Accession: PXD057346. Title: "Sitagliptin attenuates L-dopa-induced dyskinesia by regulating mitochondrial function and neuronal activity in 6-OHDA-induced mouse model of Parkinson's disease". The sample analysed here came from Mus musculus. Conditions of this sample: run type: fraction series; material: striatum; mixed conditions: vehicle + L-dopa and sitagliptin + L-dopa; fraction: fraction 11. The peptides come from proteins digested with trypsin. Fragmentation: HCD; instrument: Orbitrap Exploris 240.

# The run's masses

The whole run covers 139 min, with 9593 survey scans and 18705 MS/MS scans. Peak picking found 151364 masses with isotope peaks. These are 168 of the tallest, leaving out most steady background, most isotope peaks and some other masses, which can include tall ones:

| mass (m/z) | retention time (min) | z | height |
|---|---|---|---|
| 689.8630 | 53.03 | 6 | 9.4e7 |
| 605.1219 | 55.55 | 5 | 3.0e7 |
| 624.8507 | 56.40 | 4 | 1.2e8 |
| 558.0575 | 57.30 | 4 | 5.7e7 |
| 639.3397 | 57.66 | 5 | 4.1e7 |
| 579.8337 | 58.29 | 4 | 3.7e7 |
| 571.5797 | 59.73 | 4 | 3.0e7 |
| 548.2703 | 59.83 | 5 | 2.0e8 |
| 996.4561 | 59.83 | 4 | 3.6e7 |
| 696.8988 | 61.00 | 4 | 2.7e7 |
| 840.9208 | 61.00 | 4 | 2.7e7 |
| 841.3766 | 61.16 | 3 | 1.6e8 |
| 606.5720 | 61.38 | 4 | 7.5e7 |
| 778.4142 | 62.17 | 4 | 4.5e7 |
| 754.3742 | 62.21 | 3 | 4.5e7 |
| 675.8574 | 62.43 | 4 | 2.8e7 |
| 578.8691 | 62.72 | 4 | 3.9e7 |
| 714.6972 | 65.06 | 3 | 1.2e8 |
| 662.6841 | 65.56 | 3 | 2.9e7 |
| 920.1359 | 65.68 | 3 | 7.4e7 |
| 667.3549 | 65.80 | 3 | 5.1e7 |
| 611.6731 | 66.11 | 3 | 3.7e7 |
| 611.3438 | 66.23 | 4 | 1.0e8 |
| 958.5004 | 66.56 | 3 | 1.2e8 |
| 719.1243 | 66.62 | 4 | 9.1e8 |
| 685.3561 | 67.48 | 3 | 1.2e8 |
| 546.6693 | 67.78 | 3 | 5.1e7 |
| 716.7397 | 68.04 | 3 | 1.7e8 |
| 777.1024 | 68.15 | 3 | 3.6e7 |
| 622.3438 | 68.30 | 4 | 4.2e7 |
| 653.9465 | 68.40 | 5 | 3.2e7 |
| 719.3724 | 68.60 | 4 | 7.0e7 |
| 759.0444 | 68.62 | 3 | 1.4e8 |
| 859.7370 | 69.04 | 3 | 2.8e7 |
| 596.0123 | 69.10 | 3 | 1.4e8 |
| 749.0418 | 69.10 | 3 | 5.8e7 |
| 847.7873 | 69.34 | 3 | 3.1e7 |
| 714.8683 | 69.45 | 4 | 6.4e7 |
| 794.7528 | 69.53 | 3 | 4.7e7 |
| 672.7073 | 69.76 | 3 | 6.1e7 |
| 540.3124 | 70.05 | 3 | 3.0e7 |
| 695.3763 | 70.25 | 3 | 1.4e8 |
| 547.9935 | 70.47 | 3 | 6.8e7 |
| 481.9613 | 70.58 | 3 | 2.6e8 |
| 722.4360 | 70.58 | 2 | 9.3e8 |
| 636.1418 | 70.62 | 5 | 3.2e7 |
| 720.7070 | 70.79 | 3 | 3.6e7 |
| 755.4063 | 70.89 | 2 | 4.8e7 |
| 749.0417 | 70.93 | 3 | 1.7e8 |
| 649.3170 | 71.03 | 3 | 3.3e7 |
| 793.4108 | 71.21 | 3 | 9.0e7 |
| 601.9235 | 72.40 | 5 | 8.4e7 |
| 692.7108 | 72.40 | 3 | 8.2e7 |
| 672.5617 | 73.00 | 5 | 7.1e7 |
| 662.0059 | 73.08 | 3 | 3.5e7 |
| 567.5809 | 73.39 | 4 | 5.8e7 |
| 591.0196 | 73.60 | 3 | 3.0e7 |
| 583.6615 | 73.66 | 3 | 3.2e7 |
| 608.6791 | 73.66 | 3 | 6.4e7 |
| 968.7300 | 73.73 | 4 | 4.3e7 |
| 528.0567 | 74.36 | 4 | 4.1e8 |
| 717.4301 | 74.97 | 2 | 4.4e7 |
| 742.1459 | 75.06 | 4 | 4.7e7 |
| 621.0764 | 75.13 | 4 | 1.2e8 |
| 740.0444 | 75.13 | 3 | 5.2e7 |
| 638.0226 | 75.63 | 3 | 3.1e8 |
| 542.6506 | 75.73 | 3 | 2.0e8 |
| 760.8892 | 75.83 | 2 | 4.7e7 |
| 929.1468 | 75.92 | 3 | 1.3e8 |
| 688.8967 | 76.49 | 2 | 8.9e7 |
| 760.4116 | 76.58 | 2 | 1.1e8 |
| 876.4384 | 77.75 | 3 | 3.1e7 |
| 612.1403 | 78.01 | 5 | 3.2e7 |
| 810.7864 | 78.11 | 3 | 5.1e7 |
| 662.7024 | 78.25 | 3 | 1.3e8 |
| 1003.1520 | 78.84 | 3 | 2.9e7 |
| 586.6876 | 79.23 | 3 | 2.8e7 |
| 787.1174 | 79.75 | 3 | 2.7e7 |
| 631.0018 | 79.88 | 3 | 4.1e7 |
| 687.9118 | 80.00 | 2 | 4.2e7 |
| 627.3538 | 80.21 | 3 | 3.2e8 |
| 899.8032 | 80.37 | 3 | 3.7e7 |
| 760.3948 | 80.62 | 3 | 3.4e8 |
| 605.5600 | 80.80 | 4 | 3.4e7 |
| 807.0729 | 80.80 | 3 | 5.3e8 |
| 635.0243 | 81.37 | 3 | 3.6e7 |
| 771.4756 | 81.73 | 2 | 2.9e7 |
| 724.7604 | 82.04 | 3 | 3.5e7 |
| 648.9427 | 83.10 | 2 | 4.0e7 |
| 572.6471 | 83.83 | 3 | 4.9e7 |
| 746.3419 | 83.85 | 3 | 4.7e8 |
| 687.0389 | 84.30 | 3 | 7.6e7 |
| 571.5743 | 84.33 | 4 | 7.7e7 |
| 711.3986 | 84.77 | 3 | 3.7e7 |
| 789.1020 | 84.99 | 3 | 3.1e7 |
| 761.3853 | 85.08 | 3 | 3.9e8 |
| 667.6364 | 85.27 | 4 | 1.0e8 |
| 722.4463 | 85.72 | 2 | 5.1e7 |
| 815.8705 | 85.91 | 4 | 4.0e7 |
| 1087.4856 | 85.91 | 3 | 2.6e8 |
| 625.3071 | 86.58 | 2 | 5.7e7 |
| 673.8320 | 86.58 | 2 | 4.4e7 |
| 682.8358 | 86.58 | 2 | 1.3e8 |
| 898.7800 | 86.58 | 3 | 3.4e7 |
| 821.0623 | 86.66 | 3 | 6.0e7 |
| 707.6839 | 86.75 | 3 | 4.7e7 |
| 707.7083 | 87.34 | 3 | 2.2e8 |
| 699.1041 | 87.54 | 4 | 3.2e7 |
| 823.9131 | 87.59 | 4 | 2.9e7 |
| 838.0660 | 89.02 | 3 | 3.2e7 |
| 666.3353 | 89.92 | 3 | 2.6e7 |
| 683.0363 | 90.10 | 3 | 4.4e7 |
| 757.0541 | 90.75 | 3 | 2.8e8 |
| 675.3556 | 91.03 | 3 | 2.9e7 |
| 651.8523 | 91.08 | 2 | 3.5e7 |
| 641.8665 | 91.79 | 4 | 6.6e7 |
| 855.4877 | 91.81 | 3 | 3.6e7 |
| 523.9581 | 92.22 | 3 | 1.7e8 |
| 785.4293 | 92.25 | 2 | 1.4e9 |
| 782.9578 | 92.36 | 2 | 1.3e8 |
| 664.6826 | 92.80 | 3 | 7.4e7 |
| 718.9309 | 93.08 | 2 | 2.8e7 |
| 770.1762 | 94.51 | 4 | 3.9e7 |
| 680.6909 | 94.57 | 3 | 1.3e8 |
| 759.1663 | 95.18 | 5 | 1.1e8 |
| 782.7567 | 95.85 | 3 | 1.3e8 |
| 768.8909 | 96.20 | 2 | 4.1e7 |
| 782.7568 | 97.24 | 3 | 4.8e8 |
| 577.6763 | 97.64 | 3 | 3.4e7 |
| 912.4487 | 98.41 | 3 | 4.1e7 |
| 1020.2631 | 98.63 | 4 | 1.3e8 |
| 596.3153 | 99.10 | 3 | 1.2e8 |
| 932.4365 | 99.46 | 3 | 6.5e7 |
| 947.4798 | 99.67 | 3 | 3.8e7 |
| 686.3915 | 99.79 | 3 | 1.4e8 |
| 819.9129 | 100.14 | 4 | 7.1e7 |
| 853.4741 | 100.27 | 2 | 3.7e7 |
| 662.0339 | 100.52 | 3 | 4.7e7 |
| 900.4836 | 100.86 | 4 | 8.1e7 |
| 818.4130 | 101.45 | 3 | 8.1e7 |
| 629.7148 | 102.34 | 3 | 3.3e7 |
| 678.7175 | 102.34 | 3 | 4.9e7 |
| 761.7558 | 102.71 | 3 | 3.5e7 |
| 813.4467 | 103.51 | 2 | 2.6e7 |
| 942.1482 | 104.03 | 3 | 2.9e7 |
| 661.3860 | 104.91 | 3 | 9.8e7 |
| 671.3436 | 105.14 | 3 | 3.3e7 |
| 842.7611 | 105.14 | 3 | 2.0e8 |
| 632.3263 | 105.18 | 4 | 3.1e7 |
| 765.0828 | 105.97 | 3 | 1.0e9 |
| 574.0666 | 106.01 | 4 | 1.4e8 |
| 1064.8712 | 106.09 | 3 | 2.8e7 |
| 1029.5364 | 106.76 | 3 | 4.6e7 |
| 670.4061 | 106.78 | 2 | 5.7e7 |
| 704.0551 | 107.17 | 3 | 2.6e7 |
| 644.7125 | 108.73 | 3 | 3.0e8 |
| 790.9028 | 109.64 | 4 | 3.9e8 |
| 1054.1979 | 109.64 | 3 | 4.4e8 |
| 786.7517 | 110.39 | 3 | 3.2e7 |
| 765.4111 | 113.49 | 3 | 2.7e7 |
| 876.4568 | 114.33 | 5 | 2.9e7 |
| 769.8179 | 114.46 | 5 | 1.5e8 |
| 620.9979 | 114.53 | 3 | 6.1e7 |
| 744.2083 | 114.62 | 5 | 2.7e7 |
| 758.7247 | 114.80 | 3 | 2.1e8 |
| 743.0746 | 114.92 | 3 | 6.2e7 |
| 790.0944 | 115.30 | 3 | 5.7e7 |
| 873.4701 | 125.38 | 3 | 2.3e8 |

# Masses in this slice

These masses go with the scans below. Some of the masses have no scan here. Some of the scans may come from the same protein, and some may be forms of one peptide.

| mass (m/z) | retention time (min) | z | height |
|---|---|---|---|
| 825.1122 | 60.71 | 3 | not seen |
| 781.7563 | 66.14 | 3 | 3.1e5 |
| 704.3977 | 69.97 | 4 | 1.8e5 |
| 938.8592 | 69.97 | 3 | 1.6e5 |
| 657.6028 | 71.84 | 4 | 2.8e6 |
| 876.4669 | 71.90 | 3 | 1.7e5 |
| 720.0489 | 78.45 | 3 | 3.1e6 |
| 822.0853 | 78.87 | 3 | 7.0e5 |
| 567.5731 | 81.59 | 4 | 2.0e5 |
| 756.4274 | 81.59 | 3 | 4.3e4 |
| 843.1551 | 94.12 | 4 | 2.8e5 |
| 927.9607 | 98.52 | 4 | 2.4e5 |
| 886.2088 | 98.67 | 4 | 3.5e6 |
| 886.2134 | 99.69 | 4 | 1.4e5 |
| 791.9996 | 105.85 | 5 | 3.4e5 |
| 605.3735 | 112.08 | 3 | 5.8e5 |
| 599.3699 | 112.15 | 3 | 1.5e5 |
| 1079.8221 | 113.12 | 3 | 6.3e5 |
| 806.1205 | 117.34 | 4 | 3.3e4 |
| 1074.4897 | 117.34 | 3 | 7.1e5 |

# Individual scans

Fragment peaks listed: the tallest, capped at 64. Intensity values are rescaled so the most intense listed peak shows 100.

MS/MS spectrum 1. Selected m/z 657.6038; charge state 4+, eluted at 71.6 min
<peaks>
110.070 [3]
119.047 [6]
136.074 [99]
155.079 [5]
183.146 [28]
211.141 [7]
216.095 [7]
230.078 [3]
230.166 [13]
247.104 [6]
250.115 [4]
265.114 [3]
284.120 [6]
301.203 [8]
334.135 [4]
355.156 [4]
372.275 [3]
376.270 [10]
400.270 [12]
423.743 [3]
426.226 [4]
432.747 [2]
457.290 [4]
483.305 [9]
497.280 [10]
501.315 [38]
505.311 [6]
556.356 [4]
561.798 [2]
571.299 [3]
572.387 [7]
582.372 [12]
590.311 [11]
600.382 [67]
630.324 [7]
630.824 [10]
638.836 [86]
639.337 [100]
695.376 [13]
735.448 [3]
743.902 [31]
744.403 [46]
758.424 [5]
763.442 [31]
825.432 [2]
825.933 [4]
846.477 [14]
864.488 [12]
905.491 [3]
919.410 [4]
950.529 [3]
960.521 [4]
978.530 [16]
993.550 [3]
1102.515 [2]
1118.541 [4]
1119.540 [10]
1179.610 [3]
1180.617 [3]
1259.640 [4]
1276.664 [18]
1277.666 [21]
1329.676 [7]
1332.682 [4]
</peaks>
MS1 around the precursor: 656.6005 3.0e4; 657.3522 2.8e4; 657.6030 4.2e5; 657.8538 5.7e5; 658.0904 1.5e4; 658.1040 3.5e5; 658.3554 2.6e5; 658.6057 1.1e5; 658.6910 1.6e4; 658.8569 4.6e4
Candidate peptides:
1. [+229.1629]-AVTVYTNYPLPGEAFNREK[+229.1629] | near certain, 99%
Assigned peaks:
<peaks>
110.070 [3] <none>
119.047 [6] <none>
136.074 [99] <imm(Y)>
155.079 [5] <int(PG)>
183.146 [28] <int(PL-CO)>
211.141 [7] <int(PL)>
216.095 [7] <int(TN)>
230.078 [3] <none>
230.166 [13] <cleaved tag>
247.104 [6] <int(YT-H2O)>
250.115 [4] <none>
265.114 [3] <int(YT)>
284.120 [6] <int(PGE)>
301.203 [8] <b1+>
334.135 [4] <none>
355.156 [4] <int(PGEA)>
372.275 [3] <a2+>
376.270 [10] <y1+>
400.270 [12] <b2+>
423.743 [3] <none>
426.226 [4] <y9+++>
432.747 [2] <none>
457.290 [4] <none>
483.305 [9] <b3-H2O+>
497.280 [10] <y6++>
501.315 [38] <b3+>
505.311 [6] <y2+>
556.356 [4] <none>
561.798 [2] <y7++>
571.299 [3] <none>
572.387 [7] <a4+>
582.372 [12] <b4-H2O+>
590.311 [11] <y8++>
600.382 [67] <b4+>
630.324 [7] <y9-NH3++>
630.824 [10] <y9-NH3++ 13C>
638.836 [86] <y9++>
639.337 [100] <y9++ 13C>
695.376 [13] <y10++>
735.448 [3] <a5+>
743.902 [31] <y11++>
744.403 [46] <y11++ 13C>
758.424 [5] <y4-NH3+>
763.442 [31] <b5+>
825.432 [2] <y12++>
825.933 [4] <y12++ 13C>
846.477 [14] <b6-H2O+>
864.488 [12] <b6+>
905.491 [3] <y5-NH3+>
919.410 [4] <none>
950.529 [3] <a7+>
960.521 [4] <b7-H2O+>
978.530 [16] <b7+>
993.550 [3] <y6+>
1102.515 [2] <none>
1118.541 [4] <none>
1119.540 [10] <none>
1179.610 [3] <y8+>
1180.617 [3] <y8+ 13C>
1259.640 [4] <y9-NH3+>
1276.664 [18] <y9+>
1277.666 [21] <y9+ 13C>
1329.676 [7] <none>
1332.682 [4] <none>
</peaks>

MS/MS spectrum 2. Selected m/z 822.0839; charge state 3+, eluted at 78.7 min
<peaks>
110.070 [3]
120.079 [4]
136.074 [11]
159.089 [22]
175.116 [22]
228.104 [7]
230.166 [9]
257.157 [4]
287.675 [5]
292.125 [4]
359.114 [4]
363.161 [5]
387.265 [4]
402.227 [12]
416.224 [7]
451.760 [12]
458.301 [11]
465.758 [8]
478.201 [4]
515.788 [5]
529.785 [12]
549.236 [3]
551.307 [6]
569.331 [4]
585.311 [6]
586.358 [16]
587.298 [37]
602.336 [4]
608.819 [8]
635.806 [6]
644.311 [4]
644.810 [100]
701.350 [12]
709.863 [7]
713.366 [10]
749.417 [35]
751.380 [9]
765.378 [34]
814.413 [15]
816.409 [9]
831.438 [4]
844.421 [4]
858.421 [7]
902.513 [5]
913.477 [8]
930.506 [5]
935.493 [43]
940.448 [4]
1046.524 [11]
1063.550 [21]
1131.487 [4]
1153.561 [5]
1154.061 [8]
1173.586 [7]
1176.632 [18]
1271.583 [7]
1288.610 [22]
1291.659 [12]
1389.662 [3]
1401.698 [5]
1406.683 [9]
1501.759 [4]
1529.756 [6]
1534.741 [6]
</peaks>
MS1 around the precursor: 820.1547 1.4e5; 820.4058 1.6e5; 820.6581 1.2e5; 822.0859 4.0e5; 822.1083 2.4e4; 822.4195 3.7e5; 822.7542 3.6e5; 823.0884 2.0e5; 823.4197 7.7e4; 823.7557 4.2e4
Candidate peptides:
1. [+229.1629]-SREQTVQDDLQWYQALVR | near certain, 99%
Assigned peaks:
<peaks>
110.070 [3] <none>
120.079 [4] <none>
136.074 [11] <imm(Y)>
159.089 [22] <imm(W)>
175.116 [22] <y1+>
228.104 [7] <none>
230.166 [9] <cleaved tag>
257.157 [4] <y2-NH3+>
287.675 [5] <none>
292.125 [4] <int(YQ)>
359.114 [4] <int(QDD)>
363.161 [5] <int(YQA)>
387.265 [4] <y3+>
402.227 [12] <none>
416.224 [7] <b5++>
451.760 [12] <none>
458.301 [11] <y4+>
465.758 [8] <b6++>
478.201 [4] <int(QWY)>
515.788 [5] <none>
529.785 [12] <b7++>
549.236 [3] <int(WYQA)>
551.307 [6] <none>
569.331 [4] <y5-NH3+>
585.311 [6] <b3-NH3+>
586.358 [16] <y5+>
587.298 [37] <b8++>
602.336 [4] <b3+>
608.819 [8] <none>
635.806 [6] <b9-H2O++>
644.311 [4] <none>
644.810 [100] <b9++>
701.350 [12] <b10++>
709.863 [7] <none>
713.366 [10] <b4-NH3+>
749.417 [35] <y6+>
751.380 [9] <none>
765.378 [34] <b11++>
814.413 [15] <b5-NH3+>
816.409 [9] <parent-NH3+++>
831.438 [4] <b5+>
844.421 [4] <none>
858.421 [7] <b12++>
902.513 [5] <a6+>
913.477 [8] <b6-NH3+>
930.506 [5] <b6+>
935.493 [43] <y7+>
940.448 [4] <none>
1046.524 [11] <y8-NH3+>
1063.550 [21] <y8+>
1131.487 [4] <none>
1153.561 [5] <none>
1154.061 [8] <none>
1173.586 [7] <b8+>
1176.632 [18] <y9+>
1271.583 [7] <b9-NH3+>
1288.610 [22] <b9+>
1291.659 [12] <y10+>
1389.662 [3] <y11-NH3+>
1401.698 [5] <b10+>
1406.683 [9] <y11+>
1501.759 [4] <a11+>
1529.756 [6] <b11+>
1534.741 [6] <y12+>
</peaks>

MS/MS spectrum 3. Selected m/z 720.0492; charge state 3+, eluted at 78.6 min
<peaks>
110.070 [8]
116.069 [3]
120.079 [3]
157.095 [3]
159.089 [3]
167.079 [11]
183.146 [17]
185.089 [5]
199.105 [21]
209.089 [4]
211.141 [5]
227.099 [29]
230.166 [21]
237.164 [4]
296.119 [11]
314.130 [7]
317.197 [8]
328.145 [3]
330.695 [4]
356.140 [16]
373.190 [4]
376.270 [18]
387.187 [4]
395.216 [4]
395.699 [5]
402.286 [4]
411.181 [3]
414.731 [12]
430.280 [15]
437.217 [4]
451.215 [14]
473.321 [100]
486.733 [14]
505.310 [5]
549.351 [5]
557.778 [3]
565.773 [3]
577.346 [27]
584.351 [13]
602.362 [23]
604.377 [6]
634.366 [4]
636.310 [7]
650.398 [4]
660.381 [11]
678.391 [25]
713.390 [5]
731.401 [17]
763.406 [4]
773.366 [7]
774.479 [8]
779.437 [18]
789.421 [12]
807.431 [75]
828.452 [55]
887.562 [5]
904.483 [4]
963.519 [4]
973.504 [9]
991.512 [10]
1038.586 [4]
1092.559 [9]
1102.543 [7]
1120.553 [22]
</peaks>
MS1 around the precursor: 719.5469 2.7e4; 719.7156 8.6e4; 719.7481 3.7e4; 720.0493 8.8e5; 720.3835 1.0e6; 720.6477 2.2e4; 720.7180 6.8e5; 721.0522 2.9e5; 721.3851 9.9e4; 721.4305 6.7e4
Candidate peptides:
1. [+229.1629]-SLFTEPSEPLPEEPK[+229.1629] | near certain, 99%
Assigned peaks:
<peaks>
110.070 [8] <none>
116.069 [3] <none>
120.079 [3] <imm(F)>
157.095 [3] <int(PS-CO)>
159.089 [3] <none>
167.079 [11] <int(PS-H2O)>
183.146 [17] <int(PL-CO)>
185.089 [5] <int(PS)>
199.105 [21] <int(EP-CO)>
209.089 [4] <int(EP-H2O)>
211.141 [5] <int(PL)>
227.099 [29] <int(EP)>
230.166 [21] <cleaved tag>
237.164 [4] <y2++>
296.119 [11] <int(EPS-H2O)>
314.130 [7] <int(EPS)>
317.197 [8] <b1+>
328.145 [3] <int(TEP)>
330.695 [4] <none>
356.140 [16] <int(PEE)>
373.190 [4] <none>
376.270 [18] <y1+>
387.187 [4] <none>
395.216 [4] <none>
395.699 [5] <none>
402.286 [4] <a2+>
411.181 [3] <int(PSEP)>
414.731 [12] <y5++>
430.280 [15] <b2+>
437.217 [4] <none>
451.215 [14] <none>
473.321 [100] <y2+>
486.733 [14] <none>
505.310 [5] <none>
549.351 [5] <a3+>
557.778 [3] <none>
565.773 [3] <none>
577.346 [27] <b3+>
584.351 [13] <y3-H2O+>
602.362 [23] <y3+>
604.377 [6] <none>
634.366 [4] <none>
636.310 [7] <none>
650.398 [4] <a4+>
660.381 [11] <b4-H2O+>
678.391 [25] <b4+>
713.390 [5] <y4-H2O+>
731.401 [17] <y4+>
763.406 [4] <none>
773.366 [7] <none>
774.479 [8] <none>
779.437 [18] <a5+>
789.421 [12] <b5-H2O+>
807.431 [75] <b5+>
828.452 [55] <y5+>
887.562 [5] <none>
904.483 [4] <b6+>
963.519 [4] <a7+>
973.504 [9] <b7-H2O+>
991.512 [10] <b7+>
1038.586 [4] <y7+>
1092.559 [9] <a8+>
1102.543 [7] <b8-H2O+>
1120.553 [22] <b8+>
</peaks>

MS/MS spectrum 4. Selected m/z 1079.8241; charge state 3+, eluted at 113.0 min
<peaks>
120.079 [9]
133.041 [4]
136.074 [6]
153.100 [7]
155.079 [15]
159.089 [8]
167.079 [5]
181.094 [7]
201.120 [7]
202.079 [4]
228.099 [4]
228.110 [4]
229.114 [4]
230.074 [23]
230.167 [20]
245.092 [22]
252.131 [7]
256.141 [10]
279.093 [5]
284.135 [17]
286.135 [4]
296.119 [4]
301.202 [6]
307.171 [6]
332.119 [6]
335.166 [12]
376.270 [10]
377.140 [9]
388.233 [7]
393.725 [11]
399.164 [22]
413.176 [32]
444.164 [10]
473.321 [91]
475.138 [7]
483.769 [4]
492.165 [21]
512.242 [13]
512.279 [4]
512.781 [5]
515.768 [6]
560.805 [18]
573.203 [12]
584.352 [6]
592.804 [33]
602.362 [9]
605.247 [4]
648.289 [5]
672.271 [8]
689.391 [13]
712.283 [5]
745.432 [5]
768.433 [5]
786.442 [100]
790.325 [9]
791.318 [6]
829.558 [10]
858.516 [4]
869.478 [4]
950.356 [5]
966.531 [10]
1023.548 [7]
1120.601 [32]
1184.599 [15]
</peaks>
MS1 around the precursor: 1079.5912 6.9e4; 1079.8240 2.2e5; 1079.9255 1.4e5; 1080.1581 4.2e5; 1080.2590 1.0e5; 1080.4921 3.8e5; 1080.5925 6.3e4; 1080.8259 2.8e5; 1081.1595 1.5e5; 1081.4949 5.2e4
Candidate peptides:
1. DNFDIGEVC[+57.0215]PWEVYDLTPGPM[+15.9949]PSEPK[+229.1629] | very likely, 90%
Assigned peaks:
<peaks>
120.079 [9] <imm(F)>
133.041 [4] <imm(C(cam))>
136.074 [6] <imm(Y)>
153.100 [7] <none>
155.079 [15] <int(PG)>
159.089 [8] <imm(W)>
167.079 [5] <none>
181.094 [7] <none>
201.120 [7] <int(DI-CO)>
202.079 [4] <a2+>
228.099 [4] <none>
228.110 [4] <none>
229.114 [4] <int(DI)>
230.074 [23] <b2+>
230.167 [20] <cleaved tag>
245.092 [22] <int(PM[+15.9949])>
252.131 [7] <int(PGP)>
256.141 [10] <int(PW-CO)>
279.093 [5] <int(YD)>
284.135 [17] <int(PW)>
286.135 [4] <int(DIG)>
296.119 [4] <none>
301.202 [6] <none>
307.171 [6] <none>
332.119 [6] <none>
335.166 [12] <none>
376.270 [10] <y1+>
377.140 [9] <b3+>
388.233 [7] <none>
393.725 [11] <y5++>
399.164 [22] <int(PGPM[+15.9949])>
413.176 [32] <int(PWE)>
444.164 [10] <int(C[+57.0215]PW)>
473.321 [91] <y2+>
475.138 [7] <b4-NH3+>
483.769 [4] <y7-CH4SO++>
492.165 [21] <b4+>
512.242 [13] <int(PWEV)>
512.279 [4] <none>
512.781 [5] <none>
515.768 [6] <y7++>
560.805 [18] <y9-CH4SO++>
573.203 [12] <int(C[+57.0215]PWE)>
584.352 [6] <y3-H2O+>
592.804 [33] <y9++>
602.362 [9] <y3+>
605.247 [4] <b5+>
648.289 [5] <none>
672.271 [8] <none>
689.391 [13] <y4+>
712.283 [5] <none>
745.432 [5] <none>
768.433 [5] <y5-H2O+>
786.442 [100] <y5+>
790.325 [9] <int(PWEVYD)>
791.318 [6] <none>
829.558 [10] <none>
858.516 [4] <none>
869.478 [4] <y6-CH4SO+>
950.356 [5] <none>
966.531 [10] <y7-CH4SO+>
1023.548 [7] <y8-CH4SO+>
1120.601 [32] <y9-CH4SO+>
1184.599 [15] <y9+>
</peaks>

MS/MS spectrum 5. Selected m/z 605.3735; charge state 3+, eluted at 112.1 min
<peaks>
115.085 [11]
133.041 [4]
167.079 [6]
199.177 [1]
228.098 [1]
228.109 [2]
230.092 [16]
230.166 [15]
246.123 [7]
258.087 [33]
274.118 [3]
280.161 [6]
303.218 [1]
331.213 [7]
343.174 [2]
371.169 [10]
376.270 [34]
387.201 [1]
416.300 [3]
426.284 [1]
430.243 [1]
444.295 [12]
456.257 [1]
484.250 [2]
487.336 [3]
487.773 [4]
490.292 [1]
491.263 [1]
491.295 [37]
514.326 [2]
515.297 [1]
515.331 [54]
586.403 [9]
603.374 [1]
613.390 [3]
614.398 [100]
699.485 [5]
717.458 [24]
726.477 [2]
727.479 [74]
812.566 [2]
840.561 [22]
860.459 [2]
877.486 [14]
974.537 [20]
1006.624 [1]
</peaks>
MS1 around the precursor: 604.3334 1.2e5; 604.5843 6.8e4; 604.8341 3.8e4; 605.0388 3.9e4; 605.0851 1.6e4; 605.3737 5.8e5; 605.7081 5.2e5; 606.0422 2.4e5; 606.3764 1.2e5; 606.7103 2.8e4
Candidate peptides:
1. [+229.1629]-TIAVLLPC[+57.0215]LLDK[+229.1629] | near certain, 99%
Assigned peaks:
<peaks>
115.085 [11] <none>
133.041 [4] <imm(C(cam))>
167.079 [6] <none>
199.177 [1] <none>
228.098 [1] <none>
228.109 [2] <none>
230.092 [16] <int(PC[+57.0215]-CO)>
230.166 [15] <cleaved tag>
246.123 [7] <int(C[+57.0215]L-CO)>
258.087 [33] <int(PC[+57.0215])>
274.118 [3] <int(C[+57.0215]L)>
280.161 [6] <none>
303.218 [1] <a1+>
331.213 [7] <b1+>
343.174 [2] <none>
371.169 [10] <int(LPC[+57.0215])>
376.270 [34] <y1+>
387.201 [1] <int(C[+57.0215]LL)>
416.300 [3] <a2+>
426.284 [1] <b2-H2O+>
430.243 [1] <y5-H2O++>
444.295 [12] <b2+>
456.257 [1] <none>
484.250 [2] <int(LLPC[+57.0215])>
487.336 [3] <a3+>
487.773 [4] <y6++>
490.292 [1] <none>
491.263 [1] <none>
491.295 [37] <y2+>
514.326 [2] <none>
515.297 [1] <none>
515.331 [54] <b3+>
586.403 [9] <a4+>
603.374 [1] <none>
613.390 [3] <none>
614.398 [100] <b4+>
699.485 [5] <a5+>
717.458 [24] <y4+>
726.477 [2] <none>
727.479 [74] <b5+>
812.566 [2] <a6+>
840.561 [22] <b6+>
860.459 [2] <y5-NH3+>
877.486 [14] <y5+>
974.537 [20] <y6+>
1006.624 [1] <none>
</peaks>

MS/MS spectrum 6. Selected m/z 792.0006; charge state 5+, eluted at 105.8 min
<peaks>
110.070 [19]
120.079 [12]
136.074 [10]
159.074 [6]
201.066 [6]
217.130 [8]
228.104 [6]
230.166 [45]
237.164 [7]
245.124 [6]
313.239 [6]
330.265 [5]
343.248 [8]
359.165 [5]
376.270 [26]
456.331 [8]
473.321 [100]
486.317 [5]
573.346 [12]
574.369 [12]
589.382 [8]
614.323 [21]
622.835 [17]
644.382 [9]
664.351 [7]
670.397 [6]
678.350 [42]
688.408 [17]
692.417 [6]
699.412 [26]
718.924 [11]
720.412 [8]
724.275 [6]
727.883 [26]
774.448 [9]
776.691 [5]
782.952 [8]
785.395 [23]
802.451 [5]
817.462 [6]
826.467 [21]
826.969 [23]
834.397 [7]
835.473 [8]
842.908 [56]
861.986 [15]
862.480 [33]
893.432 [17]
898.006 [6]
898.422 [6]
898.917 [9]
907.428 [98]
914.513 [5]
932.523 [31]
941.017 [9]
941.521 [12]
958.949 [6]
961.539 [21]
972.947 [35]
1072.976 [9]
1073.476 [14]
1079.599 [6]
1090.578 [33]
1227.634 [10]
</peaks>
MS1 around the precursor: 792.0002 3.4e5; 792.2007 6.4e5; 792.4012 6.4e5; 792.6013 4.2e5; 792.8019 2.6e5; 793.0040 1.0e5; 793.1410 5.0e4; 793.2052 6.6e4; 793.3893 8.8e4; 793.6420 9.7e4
Candidate peptides:
1. [+229.1629]-ILQDYVEHQVDDEMMSAASQK[+229.1629]FPFNTPK[+229.1629] | near certain, 99%
Assigned peaks:
<peaks>
110.070 [19] <imm(H)>
120.079 [12] <imm(F)>
136.074 [10] <imm(Y)>
159.074 [6] <int(SA)>
201.066 [6] <none>
217.130 [8] <int(FP-CO)>
228.104 [6] <none>
230.166 [45] <cleaved tag>
237.164 [7] <y2++>
245.124 [6] <int(FP)>
313.239 [6] <none>
330.265 [5] <none>
343.248 [8] <b1+>
359.165 [5] <int(PFN)>
376.270 [26] <y1+>
456.331 [8] <b2+>
473.321 [100] <y2+>
486.317 [5] <int(QK[+229.1629])>
573.346 [12] <int(SQK[+229.1629])>
574.369 [12] <y3+>
589.382 [8] <none>
614.323 [21] <b8++>
622.835 [17] <none>
644.382 [9] <int(ASQK[+229.1629])>
664.351 [7] <none>
670.397 [6] <y4-H2O+>
678.350 [42] <b9++>
688.408 [17] <y4+>
692.417 [6] <none>
699.412 [26] <b4+>
718.924 [11] <y8++>
720.412 [8] <int(SQK[+229.1629]F)>
724.275 [6] <none>
727.883 [26] <b10++>
774.448 [9] <none>
776.691 [5] <none>
782.952 [8] <y9++>
785.395 [23] <b11++>
802.451 [5] <none>
817.462 [6] <y5-H2O+>
826.467 [21] <y10++>
826.969 [23] <y10++ 13C>
834.397 [7] <b12-NH3++>
835.473 [8] <y5+>
842.908 [56] <b12++>
861.986 [15] <y11++>
862.480 [33] <b5+>
893.432 [17] <none>
898.006 [6] <none>
898.422 [6] <b13-H2O++>
898.917 [9] <b13-NH3++>
907.428 [98] <b13++>
914.513 [5] <y6-H2O+>
932.523 [31] <y6+>
941.017 [9] <y13++>
941.521 [12] <y13++ 13C>
958.949 [6] <none>
961.539 [21] <b6+>
972.947 [35] <b14++>
1072.976 [9] <b16-H2O++>
1073.476 [14] <b16-NH3++>
1079.599 [6] <y7+>
1090.578 [33] <b7+>
1227.634 [10] <b8+>
</peaks>

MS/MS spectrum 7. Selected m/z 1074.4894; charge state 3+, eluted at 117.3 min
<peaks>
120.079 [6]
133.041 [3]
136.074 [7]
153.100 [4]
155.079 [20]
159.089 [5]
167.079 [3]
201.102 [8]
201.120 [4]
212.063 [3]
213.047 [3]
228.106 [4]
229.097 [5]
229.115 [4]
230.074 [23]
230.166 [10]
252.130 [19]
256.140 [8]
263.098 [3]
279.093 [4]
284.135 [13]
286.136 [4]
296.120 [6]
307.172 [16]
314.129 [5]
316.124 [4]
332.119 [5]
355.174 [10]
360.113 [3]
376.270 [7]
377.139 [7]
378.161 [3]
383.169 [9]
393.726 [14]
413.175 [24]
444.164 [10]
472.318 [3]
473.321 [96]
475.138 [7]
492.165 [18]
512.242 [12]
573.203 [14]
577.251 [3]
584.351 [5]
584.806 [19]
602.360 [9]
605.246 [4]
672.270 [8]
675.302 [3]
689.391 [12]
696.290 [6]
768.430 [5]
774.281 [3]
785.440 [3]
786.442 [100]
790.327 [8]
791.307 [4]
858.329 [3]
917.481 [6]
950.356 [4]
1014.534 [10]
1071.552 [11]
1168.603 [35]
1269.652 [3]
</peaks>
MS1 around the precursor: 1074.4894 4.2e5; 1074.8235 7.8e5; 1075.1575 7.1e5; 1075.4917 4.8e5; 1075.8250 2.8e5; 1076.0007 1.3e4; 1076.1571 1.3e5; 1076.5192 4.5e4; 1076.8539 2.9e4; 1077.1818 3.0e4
Relative to scan 4, this peptide measures about 16.00 Da lighter. Shared peaks include scan 4's b4+, b5+, y1+, y2+, y3+, y4+, y5+ and y5++. Shifted by that mass, divided by the ion's charge: that scan's y9+ to 1168.60, y9++ to 584.81.
Candidate peptides:
1. DNFDIGEVC[+57.0215]PWEVYDLTPGPMPSEPK[+229.1629] | near certain, 99%
Assigned peaks:
<peaks>
120.079 [6] <imm(F)>
133.041 [3] <imm(C(cam))>
136.074 [7] <imm(Y)>
153.100 [4] <none>
155.079 [20] <int(PG)>
159.089 [5] <imm(W)>
167.079 [3] <none>
201.102 [8] <int(PM-CO)>
201.120 [4] <int(DI-CO)>
212.063 [3] <b2-H2O+>
213.047 [3] <b2-NH3+>
228.106 [4] <none>
229.097 [5] <int(PM)>
229.115 [4] <int(DI)>
230.074 [23] <b2+>
230.166 [10] <cleaved tag>
252.130 [19] <int(PGP)>
256.140 [8] <int(PW-CO)>
263.098 [3] <int(FD)>
279.093 [4] <int(YD)>
284.135 [13] <int(PW)>
286.136 [4] <int(DIG)>
296.120 [6] <int(PSE-H2O)>
307.172 [16] <none>
314.129 [5] <int(PSE)>
316.124 [4] <int(WE)>
332.119 [5] <none>
355.174 [10] <none>
360.113 [3] <b3-NH3+>
376.270 [7] <y1+>
377.139 [7] <b3+>
378.161 [3] <int(VYD)>
383.169 [9] <int(PGPM)>
393.726 [14] <y5++>
413.175 [24] <int(PWE)>
444.164 [10] <int(C[+57.0215]PW)>
472.318 [3] <none>
473.321 [96] <y2+>
475.138 [7] <b4-NH3+>
492.165 [18] <b4+>
512.242 [12] <int(PWEV)>
573.203 [14] <int(C[+57.0215]PWE)>
577.251 [3] <a5+>
584.351 [5] <y3-H2O+>
584.806 [19] <y9++>
602.360 [9] <y3+>
605.246 [4] <b5+>
672.270 [8] <none>
675.302 [3] <int(PWEVY)>
689.391 [12] <y4+>
696.290 [6] <none>
768.430 [5] <y5-H2O+>
774.281 [3] <b7-NH3+>
785.440 [3] <none>
786.442 [100] <y5+>
790.327 [8] <int(PWEVYD)>
791.307 [4] <b7+>
858.329 [3] <none>
917.481 [6] <y6+>
950.356 [4] <none>
1014.534 [10] <y7+>
1071.552 [11] <y8+>
1168.603 [35] <y9+>
1269.652 [3] <y10+>
</peaks>

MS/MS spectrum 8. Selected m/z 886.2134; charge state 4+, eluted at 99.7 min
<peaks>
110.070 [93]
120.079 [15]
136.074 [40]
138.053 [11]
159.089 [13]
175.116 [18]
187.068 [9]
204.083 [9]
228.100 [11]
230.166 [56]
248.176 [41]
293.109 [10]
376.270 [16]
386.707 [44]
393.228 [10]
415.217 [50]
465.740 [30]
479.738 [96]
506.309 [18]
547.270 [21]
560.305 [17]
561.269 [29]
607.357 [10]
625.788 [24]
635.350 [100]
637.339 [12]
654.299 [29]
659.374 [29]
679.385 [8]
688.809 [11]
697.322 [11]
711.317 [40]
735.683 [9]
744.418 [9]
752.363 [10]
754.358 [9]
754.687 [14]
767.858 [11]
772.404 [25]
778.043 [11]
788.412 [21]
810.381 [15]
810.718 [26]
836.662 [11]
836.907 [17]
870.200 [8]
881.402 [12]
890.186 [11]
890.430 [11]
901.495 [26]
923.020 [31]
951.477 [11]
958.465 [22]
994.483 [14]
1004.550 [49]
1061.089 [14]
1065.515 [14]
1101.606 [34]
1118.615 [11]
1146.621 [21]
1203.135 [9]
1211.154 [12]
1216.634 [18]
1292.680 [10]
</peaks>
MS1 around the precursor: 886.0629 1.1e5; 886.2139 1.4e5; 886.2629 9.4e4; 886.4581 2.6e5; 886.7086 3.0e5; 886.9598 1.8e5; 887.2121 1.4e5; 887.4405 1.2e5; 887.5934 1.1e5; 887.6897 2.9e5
Candidate peptides:
1. [+229.1629]-YLEHGEYEGNLYGTK[+229.1629]IDSILEVVQTGR | very likely, 90%
Assigned peaks:
<peaks>
110.070 [93] <imm(H)>
120.079 [15] <none>
136.074 [40] <imm(Y)>
138.053 [11] <none>
159.089 [13] <none>
175.116 [18] <y1+>
187.068 [9] <int(GE)>
204.083 [9] <none>
228.100 [11] <none>
230.166 [56] <cleaved tag>
248.176 [41] <none>
293.109 [10] <int(EY)>
376.270 [16] <none>
386.707 [44] <b4++>
393.228 [10] <b1+>
415.217 [50] <b5++>
465.740 [30] <none>
479.738 [96] <b6++>
506.309 [18] <b2+>
547.270 [21] <none>
560.305 [17] <y5+>
561.269 [29] <b7++>
607.357 [10] <a3+>
625.788 [24] <b8++>
635.350 [100] <b3+>
637.339 [12] <none>
654.299 [29] <b9++>
659.374 [29] <y6+>
679.385 [8] <int(YGTK[+229.1629])>
688.809 [11] <none>
697.322 [11] <none>
711.317 [40] <b10++>
735.683 [9] <none>
744.418 [9] <none>
752.363 [10] <none>
754.358 [9] <none>
754.687 [14] <none>
767.858 [11] <b11++>
772.404 [25] <b4+>
778.043 [11] <none>
788.412 [21] <y7+>
810.381 [15] <none>
810.718 [26] <none>
836.662 [11] <none>
836.907 [17] <none>
870.200 [8] <none>
881.402 [12] <none>
890.186 [11] <none>
890.430 [11] <none>
901.495 [26] <y8+>
923.020 [31] <y15++>
951.477 [11] <none>
958.465 [22] <b6+>
994.483 [14] <none>
1004.550 [49] <y16++>
1061.089 [14] <y17++>
1065.515 [14] <none>
1101.606 [34] <y10+>
1118.615 [11] <none>
1146.621 [21] <y19++>
1203.135 [9] <none>
1211.154 [12] <y20++>
1216.634 [18] <y11+>
1292.680 [10] <y21++>
</peaks>

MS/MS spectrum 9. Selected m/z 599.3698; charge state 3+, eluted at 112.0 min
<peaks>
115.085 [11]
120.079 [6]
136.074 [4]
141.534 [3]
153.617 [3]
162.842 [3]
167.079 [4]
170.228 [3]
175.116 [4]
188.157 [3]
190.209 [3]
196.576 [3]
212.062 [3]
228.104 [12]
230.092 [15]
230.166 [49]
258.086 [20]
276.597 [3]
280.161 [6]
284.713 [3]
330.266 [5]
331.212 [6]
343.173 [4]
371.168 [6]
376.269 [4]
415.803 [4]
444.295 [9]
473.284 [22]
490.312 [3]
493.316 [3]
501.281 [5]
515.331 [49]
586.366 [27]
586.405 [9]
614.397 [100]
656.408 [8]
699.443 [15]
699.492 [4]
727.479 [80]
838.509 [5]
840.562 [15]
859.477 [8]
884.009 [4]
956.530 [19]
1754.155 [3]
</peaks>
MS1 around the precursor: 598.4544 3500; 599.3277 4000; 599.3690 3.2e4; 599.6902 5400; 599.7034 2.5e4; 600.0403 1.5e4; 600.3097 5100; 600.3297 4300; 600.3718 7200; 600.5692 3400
Against scan 5, this peptide measures about 18.01 Da lighter. Recurring here: that scan's b1+, b2+, b3+, b4+, b5+, b6+ and y1+. Moved by the same mass: scan 5's y2+ to 473.28, y4+ to 699.44, y5+ to 859.48, y6+ to 956.53.
Candidate peptides:
1. [+229.1629]-TIAVLLPC[+57.0215]LLD[-18.0106]K[+229.1629] | very likely, 90%
Assigned peaks:
<peaks>
115.085 [11] <none>
120.079 [6] <none>
136.074 [4] <none>
141.534 [3] <none>
153.617 [3] <none>
162.842 [3] <none>
167.079 [4] <none>
170.228 [3] <none>
175.116 [4] <none>
188.157 [3] <none>
190.209 [3] <none>
196.576 [3] <none>
212.062 [3] <none>
228.104 [12] <none>
230.092 [15] <int(PC[+57.0215]-CO)>
230.166 [49] <cleaved tag>
258.086 [20] <int(PC[+57.0215])>
276.597 [3] <none>
280.161 [6] <none>
284.713 [3] <none>
330.266 [5] <none>
331.212 [6] <b1+>
343.173 [4] <none>
371.168 [6] <int(LPC[+57.0215])>
376.269 [4] <y1+>
415.803 [4] <none>
444.295 [9] <b2+>
473.284 [22] <y2+>
490.312 [3] <none>
493.316 [3] <none>
501.281 [5] <none>
515.331 [49] <b3+>
586.366 [27] <y3+>
586.405 [9] <a4+>
614.397 [100] <b4+>
656.408 [8] <none>
699.443 [15] <y4+>
699.492 [4] <none>
727.479 [80] <b5+>
838.509 [5] <none>
840.562 [15] <b6+>
859.477 [8] <y5+>
884.009 [4] <none>
956.530 [19] <y6+>
1754.155 [3] <none>
</peaks>

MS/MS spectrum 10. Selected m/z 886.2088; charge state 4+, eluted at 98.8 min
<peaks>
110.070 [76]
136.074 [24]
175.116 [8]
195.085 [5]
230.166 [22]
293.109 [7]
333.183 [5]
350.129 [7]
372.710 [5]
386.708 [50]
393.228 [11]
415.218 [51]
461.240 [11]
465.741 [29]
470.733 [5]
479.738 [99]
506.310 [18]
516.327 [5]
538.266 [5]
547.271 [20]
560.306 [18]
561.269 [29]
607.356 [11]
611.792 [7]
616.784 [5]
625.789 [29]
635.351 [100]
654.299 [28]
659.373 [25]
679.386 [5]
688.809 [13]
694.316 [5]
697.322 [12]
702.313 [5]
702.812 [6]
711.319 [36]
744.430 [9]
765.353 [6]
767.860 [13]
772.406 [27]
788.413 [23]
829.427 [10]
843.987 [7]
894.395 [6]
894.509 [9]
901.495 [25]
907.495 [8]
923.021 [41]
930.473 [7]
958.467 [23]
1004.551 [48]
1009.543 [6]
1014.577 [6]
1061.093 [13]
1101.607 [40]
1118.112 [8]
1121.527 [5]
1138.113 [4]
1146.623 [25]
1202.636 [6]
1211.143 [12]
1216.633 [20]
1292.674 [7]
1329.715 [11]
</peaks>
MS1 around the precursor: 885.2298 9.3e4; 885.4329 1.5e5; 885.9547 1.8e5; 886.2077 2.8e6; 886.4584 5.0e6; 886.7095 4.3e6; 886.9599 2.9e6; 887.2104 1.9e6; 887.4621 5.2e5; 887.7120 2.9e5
The same precursor as scan 8. The peaks in common include scan 8's y10+, y11+, y15++, y16++, y17++, y19++, y20++ and y21++.
Candidate peptides:
1. [+229.1629]-YLEHGEYEGNLYGTK[+229.1629]IDSILEVVQTGR | near certain, 99%
Assigned peaks:
<peaks>
110.070 [76] <imm(H)>
136.074 [24] <imm(Y)>
175.116 [8] <y1+>
195.085 [5] <int(HG)>
230.166 [22] <cleaved tag>
293.109 [7] <int(EY)>
333.183 [5] <y3+>
350.129 [7] <int(GEY)>
372.710 [5] <none>
386.708 [50] <b4++>
393.228 [11] <b1+>
415.218 [51] <b5++>
461.240 [11] <y4+>
465.741 [29] <none>
470.733 [5] <b6-H2O++>
479.738 [99] <b6++>
506.310 [18] <b2+>
516.327 [5] <int(GTK[+229.1629])>
538.266 [5] <none>
547.271 [20] <none>
560.306 [18] <y5+>
561.269 [29] <b7++>
607.356 [11] <a3+>
611.792 [7] <none>
616.784 [5] <b8-H2O++>
625.789 [29] <b8++>
635.351 [100] <b3+>
654.299 [28] <b9++>
659.373 [25] <y6+>
679.386 [5] <int(YGTK[+229.1629])>
688.809 [13] <none>
694.316 [5] <none>
697.322 [12] <none>
702.313 [5] <b10-H2O++>
702.812 [6] <b10-NH3++>
711.319 [36] <b10++>
744.430 [9] <none>
765.353 [6] <none>
767.860 [13] <b11++>
772.406 [27] <b4+>
788.413 [23] <y7+>
829.427 [10] <b5+>
843.987 [7] <y13++>
894.395 [6] <none>
894.509 [9] <y14++>
901.495 [25] <y8+>
907.495 [8] <none>
923.021 [41] <y15++>
930.473 [7] <a6+>
958.467 [23] <b6+>
1004.551 [48] <y16++>
1009.543 [6] <none>
1014.577 [6] <y9+>
1061.093 [13] <y17++>
1101.607 [40] <y10+>
1118.112 [8] <y18++>
1121.527 [5] <b7+>
1138.113 [4] <y19-NH3++>
1146.623 [25] <y19++>
1202.636 [6] <y20-NH3++>
1211.143 [12] <y20++>
1216.633 [20] <y11+>
1292.674 [7] <y21++>
1329.715 [11] <y12+>
</peaks>

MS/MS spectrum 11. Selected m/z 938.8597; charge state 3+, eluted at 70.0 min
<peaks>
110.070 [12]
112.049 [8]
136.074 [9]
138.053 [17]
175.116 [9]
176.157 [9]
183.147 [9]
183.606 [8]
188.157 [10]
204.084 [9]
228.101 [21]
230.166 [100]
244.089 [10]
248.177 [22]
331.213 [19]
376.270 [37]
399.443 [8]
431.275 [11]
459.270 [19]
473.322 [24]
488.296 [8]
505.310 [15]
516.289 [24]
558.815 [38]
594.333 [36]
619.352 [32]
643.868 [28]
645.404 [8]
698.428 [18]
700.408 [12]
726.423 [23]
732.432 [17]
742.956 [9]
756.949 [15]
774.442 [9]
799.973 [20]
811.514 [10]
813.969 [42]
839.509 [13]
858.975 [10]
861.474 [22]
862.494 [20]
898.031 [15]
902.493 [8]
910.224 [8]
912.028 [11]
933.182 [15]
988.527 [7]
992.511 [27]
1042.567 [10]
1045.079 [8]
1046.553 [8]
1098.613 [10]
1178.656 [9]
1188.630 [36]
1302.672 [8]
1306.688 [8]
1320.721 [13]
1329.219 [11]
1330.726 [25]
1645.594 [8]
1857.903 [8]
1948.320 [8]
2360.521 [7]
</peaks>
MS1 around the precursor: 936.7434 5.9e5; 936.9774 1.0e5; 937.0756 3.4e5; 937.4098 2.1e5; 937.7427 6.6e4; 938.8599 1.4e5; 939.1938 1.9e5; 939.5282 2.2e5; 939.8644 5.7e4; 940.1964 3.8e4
Candidate peptides:
1. [+229.1629]-TQGPILTASGK[+229.1629]NPVMELNEK[+229.1629] | near certain, 99%
Assigned peaks:
<peaks>
110.070 [12] <none>
112.049 [8] <none>
136.074 [9] <none>
138.053 [17] <none>
175.116 [9] <none>
176.157 [9] <none>
183.147 [9] <none>
183.606 [8] <none>
188.157 [10] <none>
204.084 [9] <none>
228.101 [21] <none>
230.166 [100] <cleaved tag>
244.089 [10] <int(NE)>
248.177 [22] <none>
331.213 [19] <b1+>
376.270 [37] <y1+>
399.443 [8] <none>
431.275 [11] <a2+>
459.270 [19] <b2+>
473.322 [24] <none>
488.296 [8] <a3+>
505.310 [15] <y2+>
516.289 [24] <b3+>
558.815 [38] <none>
594.333 [36] <none>
619.352 [32] <y3+>
643.868 [28] <none>
645.404 [8] <none>
698.428 [18] <a5+>
700.408 [12] <none>
726.423 [23] <b5+>
732.432 [17] <y4+>
742.956 [9] <none>
756.949 [15] <b11++>
774.442 [9] <none>
799.973 [20] <none>
811.514 [10] <a6+>
813.969 [42] <b12++>
839.509 [13] <b6+>
858.975 [10] <y11++>
861.474 [22] <y5+>
862.494 [20] <b13++>
898.031 [15] <none>
902.493 [8] <y12++>
910.224 [8] <none>
912.028 [11] <b14++>
933.182 [15] <parent-NH3+++>
988.527 [7] <y14++>
992.511 [27] <y6+>
1042.567 [10] <none>
1045.079 [8] <y15++>
1046.553 [8] <none>
1098.613 [10] <b17++>
1178.656 [9] <y18++>
1188.630 [36] <y8+>
1302.672 [8] <y9+>
1306.688 [8] <none>
1320.721 [13] <none>
1329.219 [11] <none>
1330.726 [25] <none>
1645.594 [8] <none>
1857.903 [8] <none>
1948.320 [8] <none>
2360.521 [7] <none>
</peaks>

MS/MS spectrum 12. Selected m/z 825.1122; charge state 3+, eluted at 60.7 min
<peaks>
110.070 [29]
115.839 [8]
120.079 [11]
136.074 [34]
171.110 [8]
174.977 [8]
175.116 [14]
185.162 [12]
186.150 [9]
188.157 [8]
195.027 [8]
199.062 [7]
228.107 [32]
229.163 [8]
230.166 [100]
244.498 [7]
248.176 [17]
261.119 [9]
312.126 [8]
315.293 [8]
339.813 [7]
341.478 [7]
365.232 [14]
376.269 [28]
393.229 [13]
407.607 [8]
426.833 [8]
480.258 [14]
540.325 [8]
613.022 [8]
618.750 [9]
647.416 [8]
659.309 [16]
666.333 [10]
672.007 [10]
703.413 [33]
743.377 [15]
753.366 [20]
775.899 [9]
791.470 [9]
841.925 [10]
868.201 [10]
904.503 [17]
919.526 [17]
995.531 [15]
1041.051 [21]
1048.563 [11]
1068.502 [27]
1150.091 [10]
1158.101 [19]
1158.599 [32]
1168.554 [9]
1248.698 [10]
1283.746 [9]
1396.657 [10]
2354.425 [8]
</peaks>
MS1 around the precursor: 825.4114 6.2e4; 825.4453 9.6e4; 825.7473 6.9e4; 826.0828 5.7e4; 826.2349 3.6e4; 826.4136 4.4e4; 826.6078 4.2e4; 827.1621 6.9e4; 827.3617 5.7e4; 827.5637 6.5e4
Candidate peptides:
1. [+229.1629]-YSWSVTDK[+229.1629]EGAGSSALK[+229.1629] | near certain, 99%
Assigned peaks:
<peaks>
110.070 [29] <none>
115.839 [8] <none>
120.079 [11] <none>
136.074 [34] <imm(Y)>
171.110 [8] <none>
174.977 [8] <none>
175.116 [14] <none>
185.162 [12] <none>
186.150 [9] <none>
188.157 [8] <none>
195.027 [8] <none>
199.062 [7] <none>
228.107 [32] <none>
229.163 [8] <none>
230.166 [100] <cleaved tag>
244.498 [7] <none>
248.176 [17] <none>
261.119 [9] <none>
312.126 [8] <none>
315.293 [8] <none>
339.813 [7] <none>
341.478 [7] <none>
365.232 [14] <a1+>
376.269 [28] <y1+>
393.229 [13] <b1+>
407.607 [8] <none>
426.833 [8] <none>
480.258 [14] <b2+>
540.325 [8] <none>
613.022 [8] <none>
618.750 [9] <none>
647.416 [8] <y4+>
659.309 [16] <none>
666.333 [10] <b3+>
672.007 [10] <none>
703.413 [33] <y10++>
743.377 [15] <none>
753.366 [20] <b4+>
775.899 [9] <none>
791.470 [9] <y6+>
841.925 [10] <b11++>
868.201 [10] <none>
904.503 [17] <y14++>
919.526 [17] <y8+>
995.531 [15] <none>
1041.051 [21] <y16++>
1048.563 [11] <y9+>
1068.502 [27] <b7+>
1150.091 [10] <none>
1158.101 [19] <none>
1158.599 [32] <none>
1168.554 [9] <none>
1248.698 [10] <none>
1283.746 [9] <none>
1396.657 [10] <none>
2354.425 [8] <none>
</peaks>

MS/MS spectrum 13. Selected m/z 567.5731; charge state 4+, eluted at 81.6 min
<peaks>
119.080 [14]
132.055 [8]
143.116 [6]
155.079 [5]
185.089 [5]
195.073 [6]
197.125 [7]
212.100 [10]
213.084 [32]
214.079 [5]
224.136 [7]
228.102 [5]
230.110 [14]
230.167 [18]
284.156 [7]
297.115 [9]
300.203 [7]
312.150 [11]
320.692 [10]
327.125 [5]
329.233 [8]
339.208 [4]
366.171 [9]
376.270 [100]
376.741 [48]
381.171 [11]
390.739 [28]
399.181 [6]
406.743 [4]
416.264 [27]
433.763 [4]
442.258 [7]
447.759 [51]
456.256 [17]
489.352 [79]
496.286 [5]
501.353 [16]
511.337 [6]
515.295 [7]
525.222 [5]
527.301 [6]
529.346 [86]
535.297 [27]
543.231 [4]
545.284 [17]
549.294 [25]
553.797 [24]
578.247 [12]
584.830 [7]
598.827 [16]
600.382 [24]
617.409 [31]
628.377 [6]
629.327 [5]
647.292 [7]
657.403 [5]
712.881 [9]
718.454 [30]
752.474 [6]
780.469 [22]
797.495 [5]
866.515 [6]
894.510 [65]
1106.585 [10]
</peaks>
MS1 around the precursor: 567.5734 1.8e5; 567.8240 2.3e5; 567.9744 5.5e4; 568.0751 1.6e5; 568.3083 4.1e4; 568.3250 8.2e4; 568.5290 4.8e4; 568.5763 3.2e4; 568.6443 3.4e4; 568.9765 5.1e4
Candidate peptides:
1. [+229.1629]-VSLPT[-18.0106]ANPDVSSGITQIK[+229.1629] | very likely, 85%
2. another sequence or form | long shot, 15%
Assigned peaks:
<peaks>
119.080 [14] <none>
132.055 [8] <none>
143.116 [6] <none>
155.079 [5] <int(T[-18.0106]A)>
185.089 [5] <int(PD-CO)>
195.073 [6] <none>
197.125 [7] <none>
212.100 [10] <int(NP)>
213.084 [32] <int(PD)>
214.079 [5] <none>
224.136 [7] <none>
228.102 [5] <none>
230.110 [14] <int(TQ)>
230.167 [18] <cleaved tag>
284.156 [7] <none>
297.115 [9] <none>
300.203 [7] <none>
312.150 [11] <int(PDV)>
320.692 [10] <none>
327.125 [5] <int(NPD)>
329.233 [8] <b1+>
339.208 [4] <none>
366.171 [9] <int(PT[-18.0106]AN)>
376.270 [100] <y1+>
376.741 [48] <none>
381.171 [11] <none>
390.739 [28] <none>
399.181 [6] <int(PDVS)>
406.743 [4] <none>
416.264 [27] <b2+>
433.763 [4] <none>
442.258 [7] <none>
447.759 [51] <none>
456.256 [17] <none>
489.352 [79] <y2+>
496.286 [5] <none>
501.353 [16] <a3+>
511.337 [6] <b3-H2O+>
515.295 [7] <none>
525.222 [5] <none>
527.301 [6] <none>
529.346 [86] <b3+>
535.297 [27] <none>
543.231 [4] <int(PDVSSG)>
545.284 [17] <none>
549.294 [25] <none>
553.797 [24] <none>
578.247 [12] <int(PT[-18.0106]ANPD)>
584.830 [7] <none>
598.827 [16] <none>
600.382 [24] <y3-NH3+>
617.409 [31] <y3+>
628.377 [6] <none>
629.327 [5] <none>
647.292 [7] <none>
657.403 [5] <none>
712.881 [9] <none>
718.454 [30] <y4+>
752.474 [6] <a6+>
780.469 [22] <b6+>
797.495 [5] <none>
866.515 [6] <a7+>
894.510 [65] <b7+>
1106.585 [10] <b9+>
</peaks>

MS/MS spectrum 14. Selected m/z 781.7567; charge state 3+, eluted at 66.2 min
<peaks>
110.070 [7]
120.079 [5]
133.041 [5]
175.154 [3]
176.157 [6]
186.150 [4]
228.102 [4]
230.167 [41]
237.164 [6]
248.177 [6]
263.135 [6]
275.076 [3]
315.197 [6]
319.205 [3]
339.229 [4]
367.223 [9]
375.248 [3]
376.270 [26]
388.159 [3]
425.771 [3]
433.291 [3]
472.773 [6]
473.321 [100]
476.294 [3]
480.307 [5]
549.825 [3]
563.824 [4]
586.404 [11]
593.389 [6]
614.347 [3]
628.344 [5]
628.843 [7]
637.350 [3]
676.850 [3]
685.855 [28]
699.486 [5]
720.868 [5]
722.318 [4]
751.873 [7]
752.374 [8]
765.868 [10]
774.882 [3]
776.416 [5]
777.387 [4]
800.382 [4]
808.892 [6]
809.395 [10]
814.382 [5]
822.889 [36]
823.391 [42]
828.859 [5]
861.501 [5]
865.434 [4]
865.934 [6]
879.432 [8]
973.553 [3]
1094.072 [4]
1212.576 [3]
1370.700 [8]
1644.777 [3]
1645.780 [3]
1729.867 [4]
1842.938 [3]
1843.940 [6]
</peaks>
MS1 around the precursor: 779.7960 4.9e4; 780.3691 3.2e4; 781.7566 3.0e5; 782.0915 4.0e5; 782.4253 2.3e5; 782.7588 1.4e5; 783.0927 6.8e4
Candidate peptides:
1. [+229.1629]-HLLRETFEDC[+57.0215]NLLPK[+229.1629] | near certain, 99%
Assigned peaks:
<peaks>
110.070 [7] <imm(H)>
120.079 [5] <imm(F)>
133.041 [5] <imm(C(cam))>
175.154 [3] <none>
176.157 [6] <none>
186.150 [4] <none>
228.102 [4] <none>
230.167 [41] <cleaved tag>
237.164 [6] <y2++>
248.177 [6] <none>
263.135 [6] <none>
275.076 [3] <int(C[+57.0215]N)>
315.197 [6] <none>
319.205 [3] <none>
339.229 [4] <a1+>
367.223 [9] <b1+>
375.248 [3] <b4++>
376.270 [26] <y1+>
388.159 [3] <int(C[+57.0215]NL)>
425.771 [3] <none>
433.291 [3] <none>
472.773 [6] <none>
473.321 [100] <y2+>
476.294 [3] <none>
480.307 [5] <b2+>
549.825 [3] <none>
563.824 [4] <b7++>
586.404 [11] <y3+>
593.389 [6] <b3+>
614.347 [3] <none>
628.344 [5] <b8++>
628.843 [7] <b8++ 13C>
637.350 [3] <none>
676.850 [3] <b9-H2O++>
685.855 [28] <b9++>
699.486 [5] <y4+>
720.868 [5] <none>
722.318 [4] <none>
751.873 [7] <none>
752.374 [8] <none>
765.868 [10] <b10++>
774.882 [3] <none>
776.416 [5] <none>
777.387 [4] <none>
800.382 [4] <none>
808.892 [6] <none>
809.395 [10] <none>
814.382 [5] <b11-NH3++>
822.889 [36] <b11++>
823.391 [42] <b11++ 13C>
828.859 [5] <none>
861.501 [5] <b5-NH3+>
865.434 [4] <none>
865.934 [6] <none>
879.432 [8] <b12++>
973.553 [3] <y6+>
1094.072 [4] <none>
1212.576 [3] <none>
1370.700 [8] <b9+>
1644.777 [3] <b11+>
1645.780 [3] <b11+ 13C>
1729.867 [4] <none>
1842.938 [3] <none>
1843.940 [6] <none>
</peaks>

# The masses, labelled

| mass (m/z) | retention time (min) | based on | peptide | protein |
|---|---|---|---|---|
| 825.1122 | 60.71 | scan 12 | [+229.1629]-YSWSVTDK[+229.1629]EGAGSSALK[+229.1629] | Strbp |
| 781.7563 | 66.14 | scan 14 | [+229.1629]-HLLRETFEDC[+57.0215]NLLPK[+229.1629] | Asns |
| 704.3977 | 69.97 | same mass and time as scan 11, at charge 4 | [+229.1629]-TQGPILTASGK[+229.1629]NPVMELNEK[+229.1629] | Strbp |
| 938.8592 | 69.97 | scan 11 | [+229.1629]-TQGPILTASGK[+229.1629]NPVMELNEK[+229.1629] | Strbp |
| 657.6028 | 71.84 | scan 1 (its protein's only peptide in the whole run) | [+229.1629]-AVTVYTNYPLPGEAFNREK[+229.1629] | Agl (rests on one peptide) |
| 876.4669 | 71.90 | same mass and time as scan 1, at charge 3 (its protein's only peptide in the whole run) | [+229.1629]-AVTVYTNYPLPGEAFNREK[+229.1629] | Agl (rests on one peptide) |
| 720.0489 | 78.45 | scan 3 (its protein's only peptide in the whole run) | [+229.1629]-SLFTEPSEPLPEEPK[+229.1629] | Slc30a3 (rests on one peptide) |
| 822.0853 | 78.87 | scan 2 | [+229.1629]-SREQTVQDDLQWYQALVR | Gpr158 |
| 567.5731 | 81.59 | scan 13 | [+229.1629]-VSLPT[-18.0106]ANPDVSSGITQIK[+229.1629] | Gpr158 |
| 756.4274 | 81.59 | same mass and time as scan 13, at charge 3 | [+229.1629]-VSLPT[-18.0106]ANPDVSSGITQIK[+229.1629] | Gpr158 |
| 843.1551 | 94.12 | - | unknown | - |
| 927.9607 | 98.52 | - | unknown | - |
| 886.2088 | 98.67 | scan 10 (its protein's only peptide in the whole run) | [+229.1629]-YLEHGEYEGNLYGTK[+229.1629]IDSILEVVQTGR | Pals2 (rests on one peptide) |
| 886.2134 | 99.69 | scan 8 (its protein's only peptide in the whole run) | [+229.1629]-YLEHGEYEGNLYGTK[+229.1629]IDSILEVVQTGR | Pals2 (rests on one peptide) |
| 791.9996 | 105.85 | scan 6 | [+229.1629]-ILQDYVEHQVDDEMMSAASQK[+229.1629]FPFNTPK[+229.1629] | Asns |
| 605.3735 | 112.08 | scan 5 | [+229.1629]-TIAVLLPC[+57.0215]LLDK[+229.1629] | Ecpas |
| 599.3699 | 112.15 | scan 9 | [+229.1629]-TIAVLLPC[+57.0215]LLD[-18.0106]K[+229.1629] | Ecpas |
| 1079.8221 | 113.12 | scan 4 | DNFDIGEVC[+57.0215]PWEVYDLTPGPM[+15.9949]PSEPK[+229.1629] | Gpr158 |
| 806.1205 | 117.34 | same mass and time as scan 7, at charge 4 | DNFDIGEVC[+57.0215]PWEVYDLTPGPMPSEPK[+229.1629] | Gpr158 |
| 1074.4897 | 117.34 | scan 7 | DNFDIGEVC[+57.0215]PWEVYDLTPGPMPSEPK[+229.1629] | Gpr158 |

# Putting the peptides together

- Scans 2, 4, 7 and 13: 3 peptides of Metabotropic glycine receptor (Gpr158, Q8C419). These scans cover residues 145-162 and 975-1018 of its 1200 residues.
- Scans 6 and 14: 2 peptides of Asparagine synthetase [glutamine-hydrolyzing] (Asns, Q61024). These scans cover residues 446-460 and 484-511 of its 561 residues.
- Scans 11 and 12: 2 peptides of Spermatid perinuclear RNA-binding protein (Strbp, Q91WM1). These scans cover residues 340-356 and 502-521 of its 672 residues.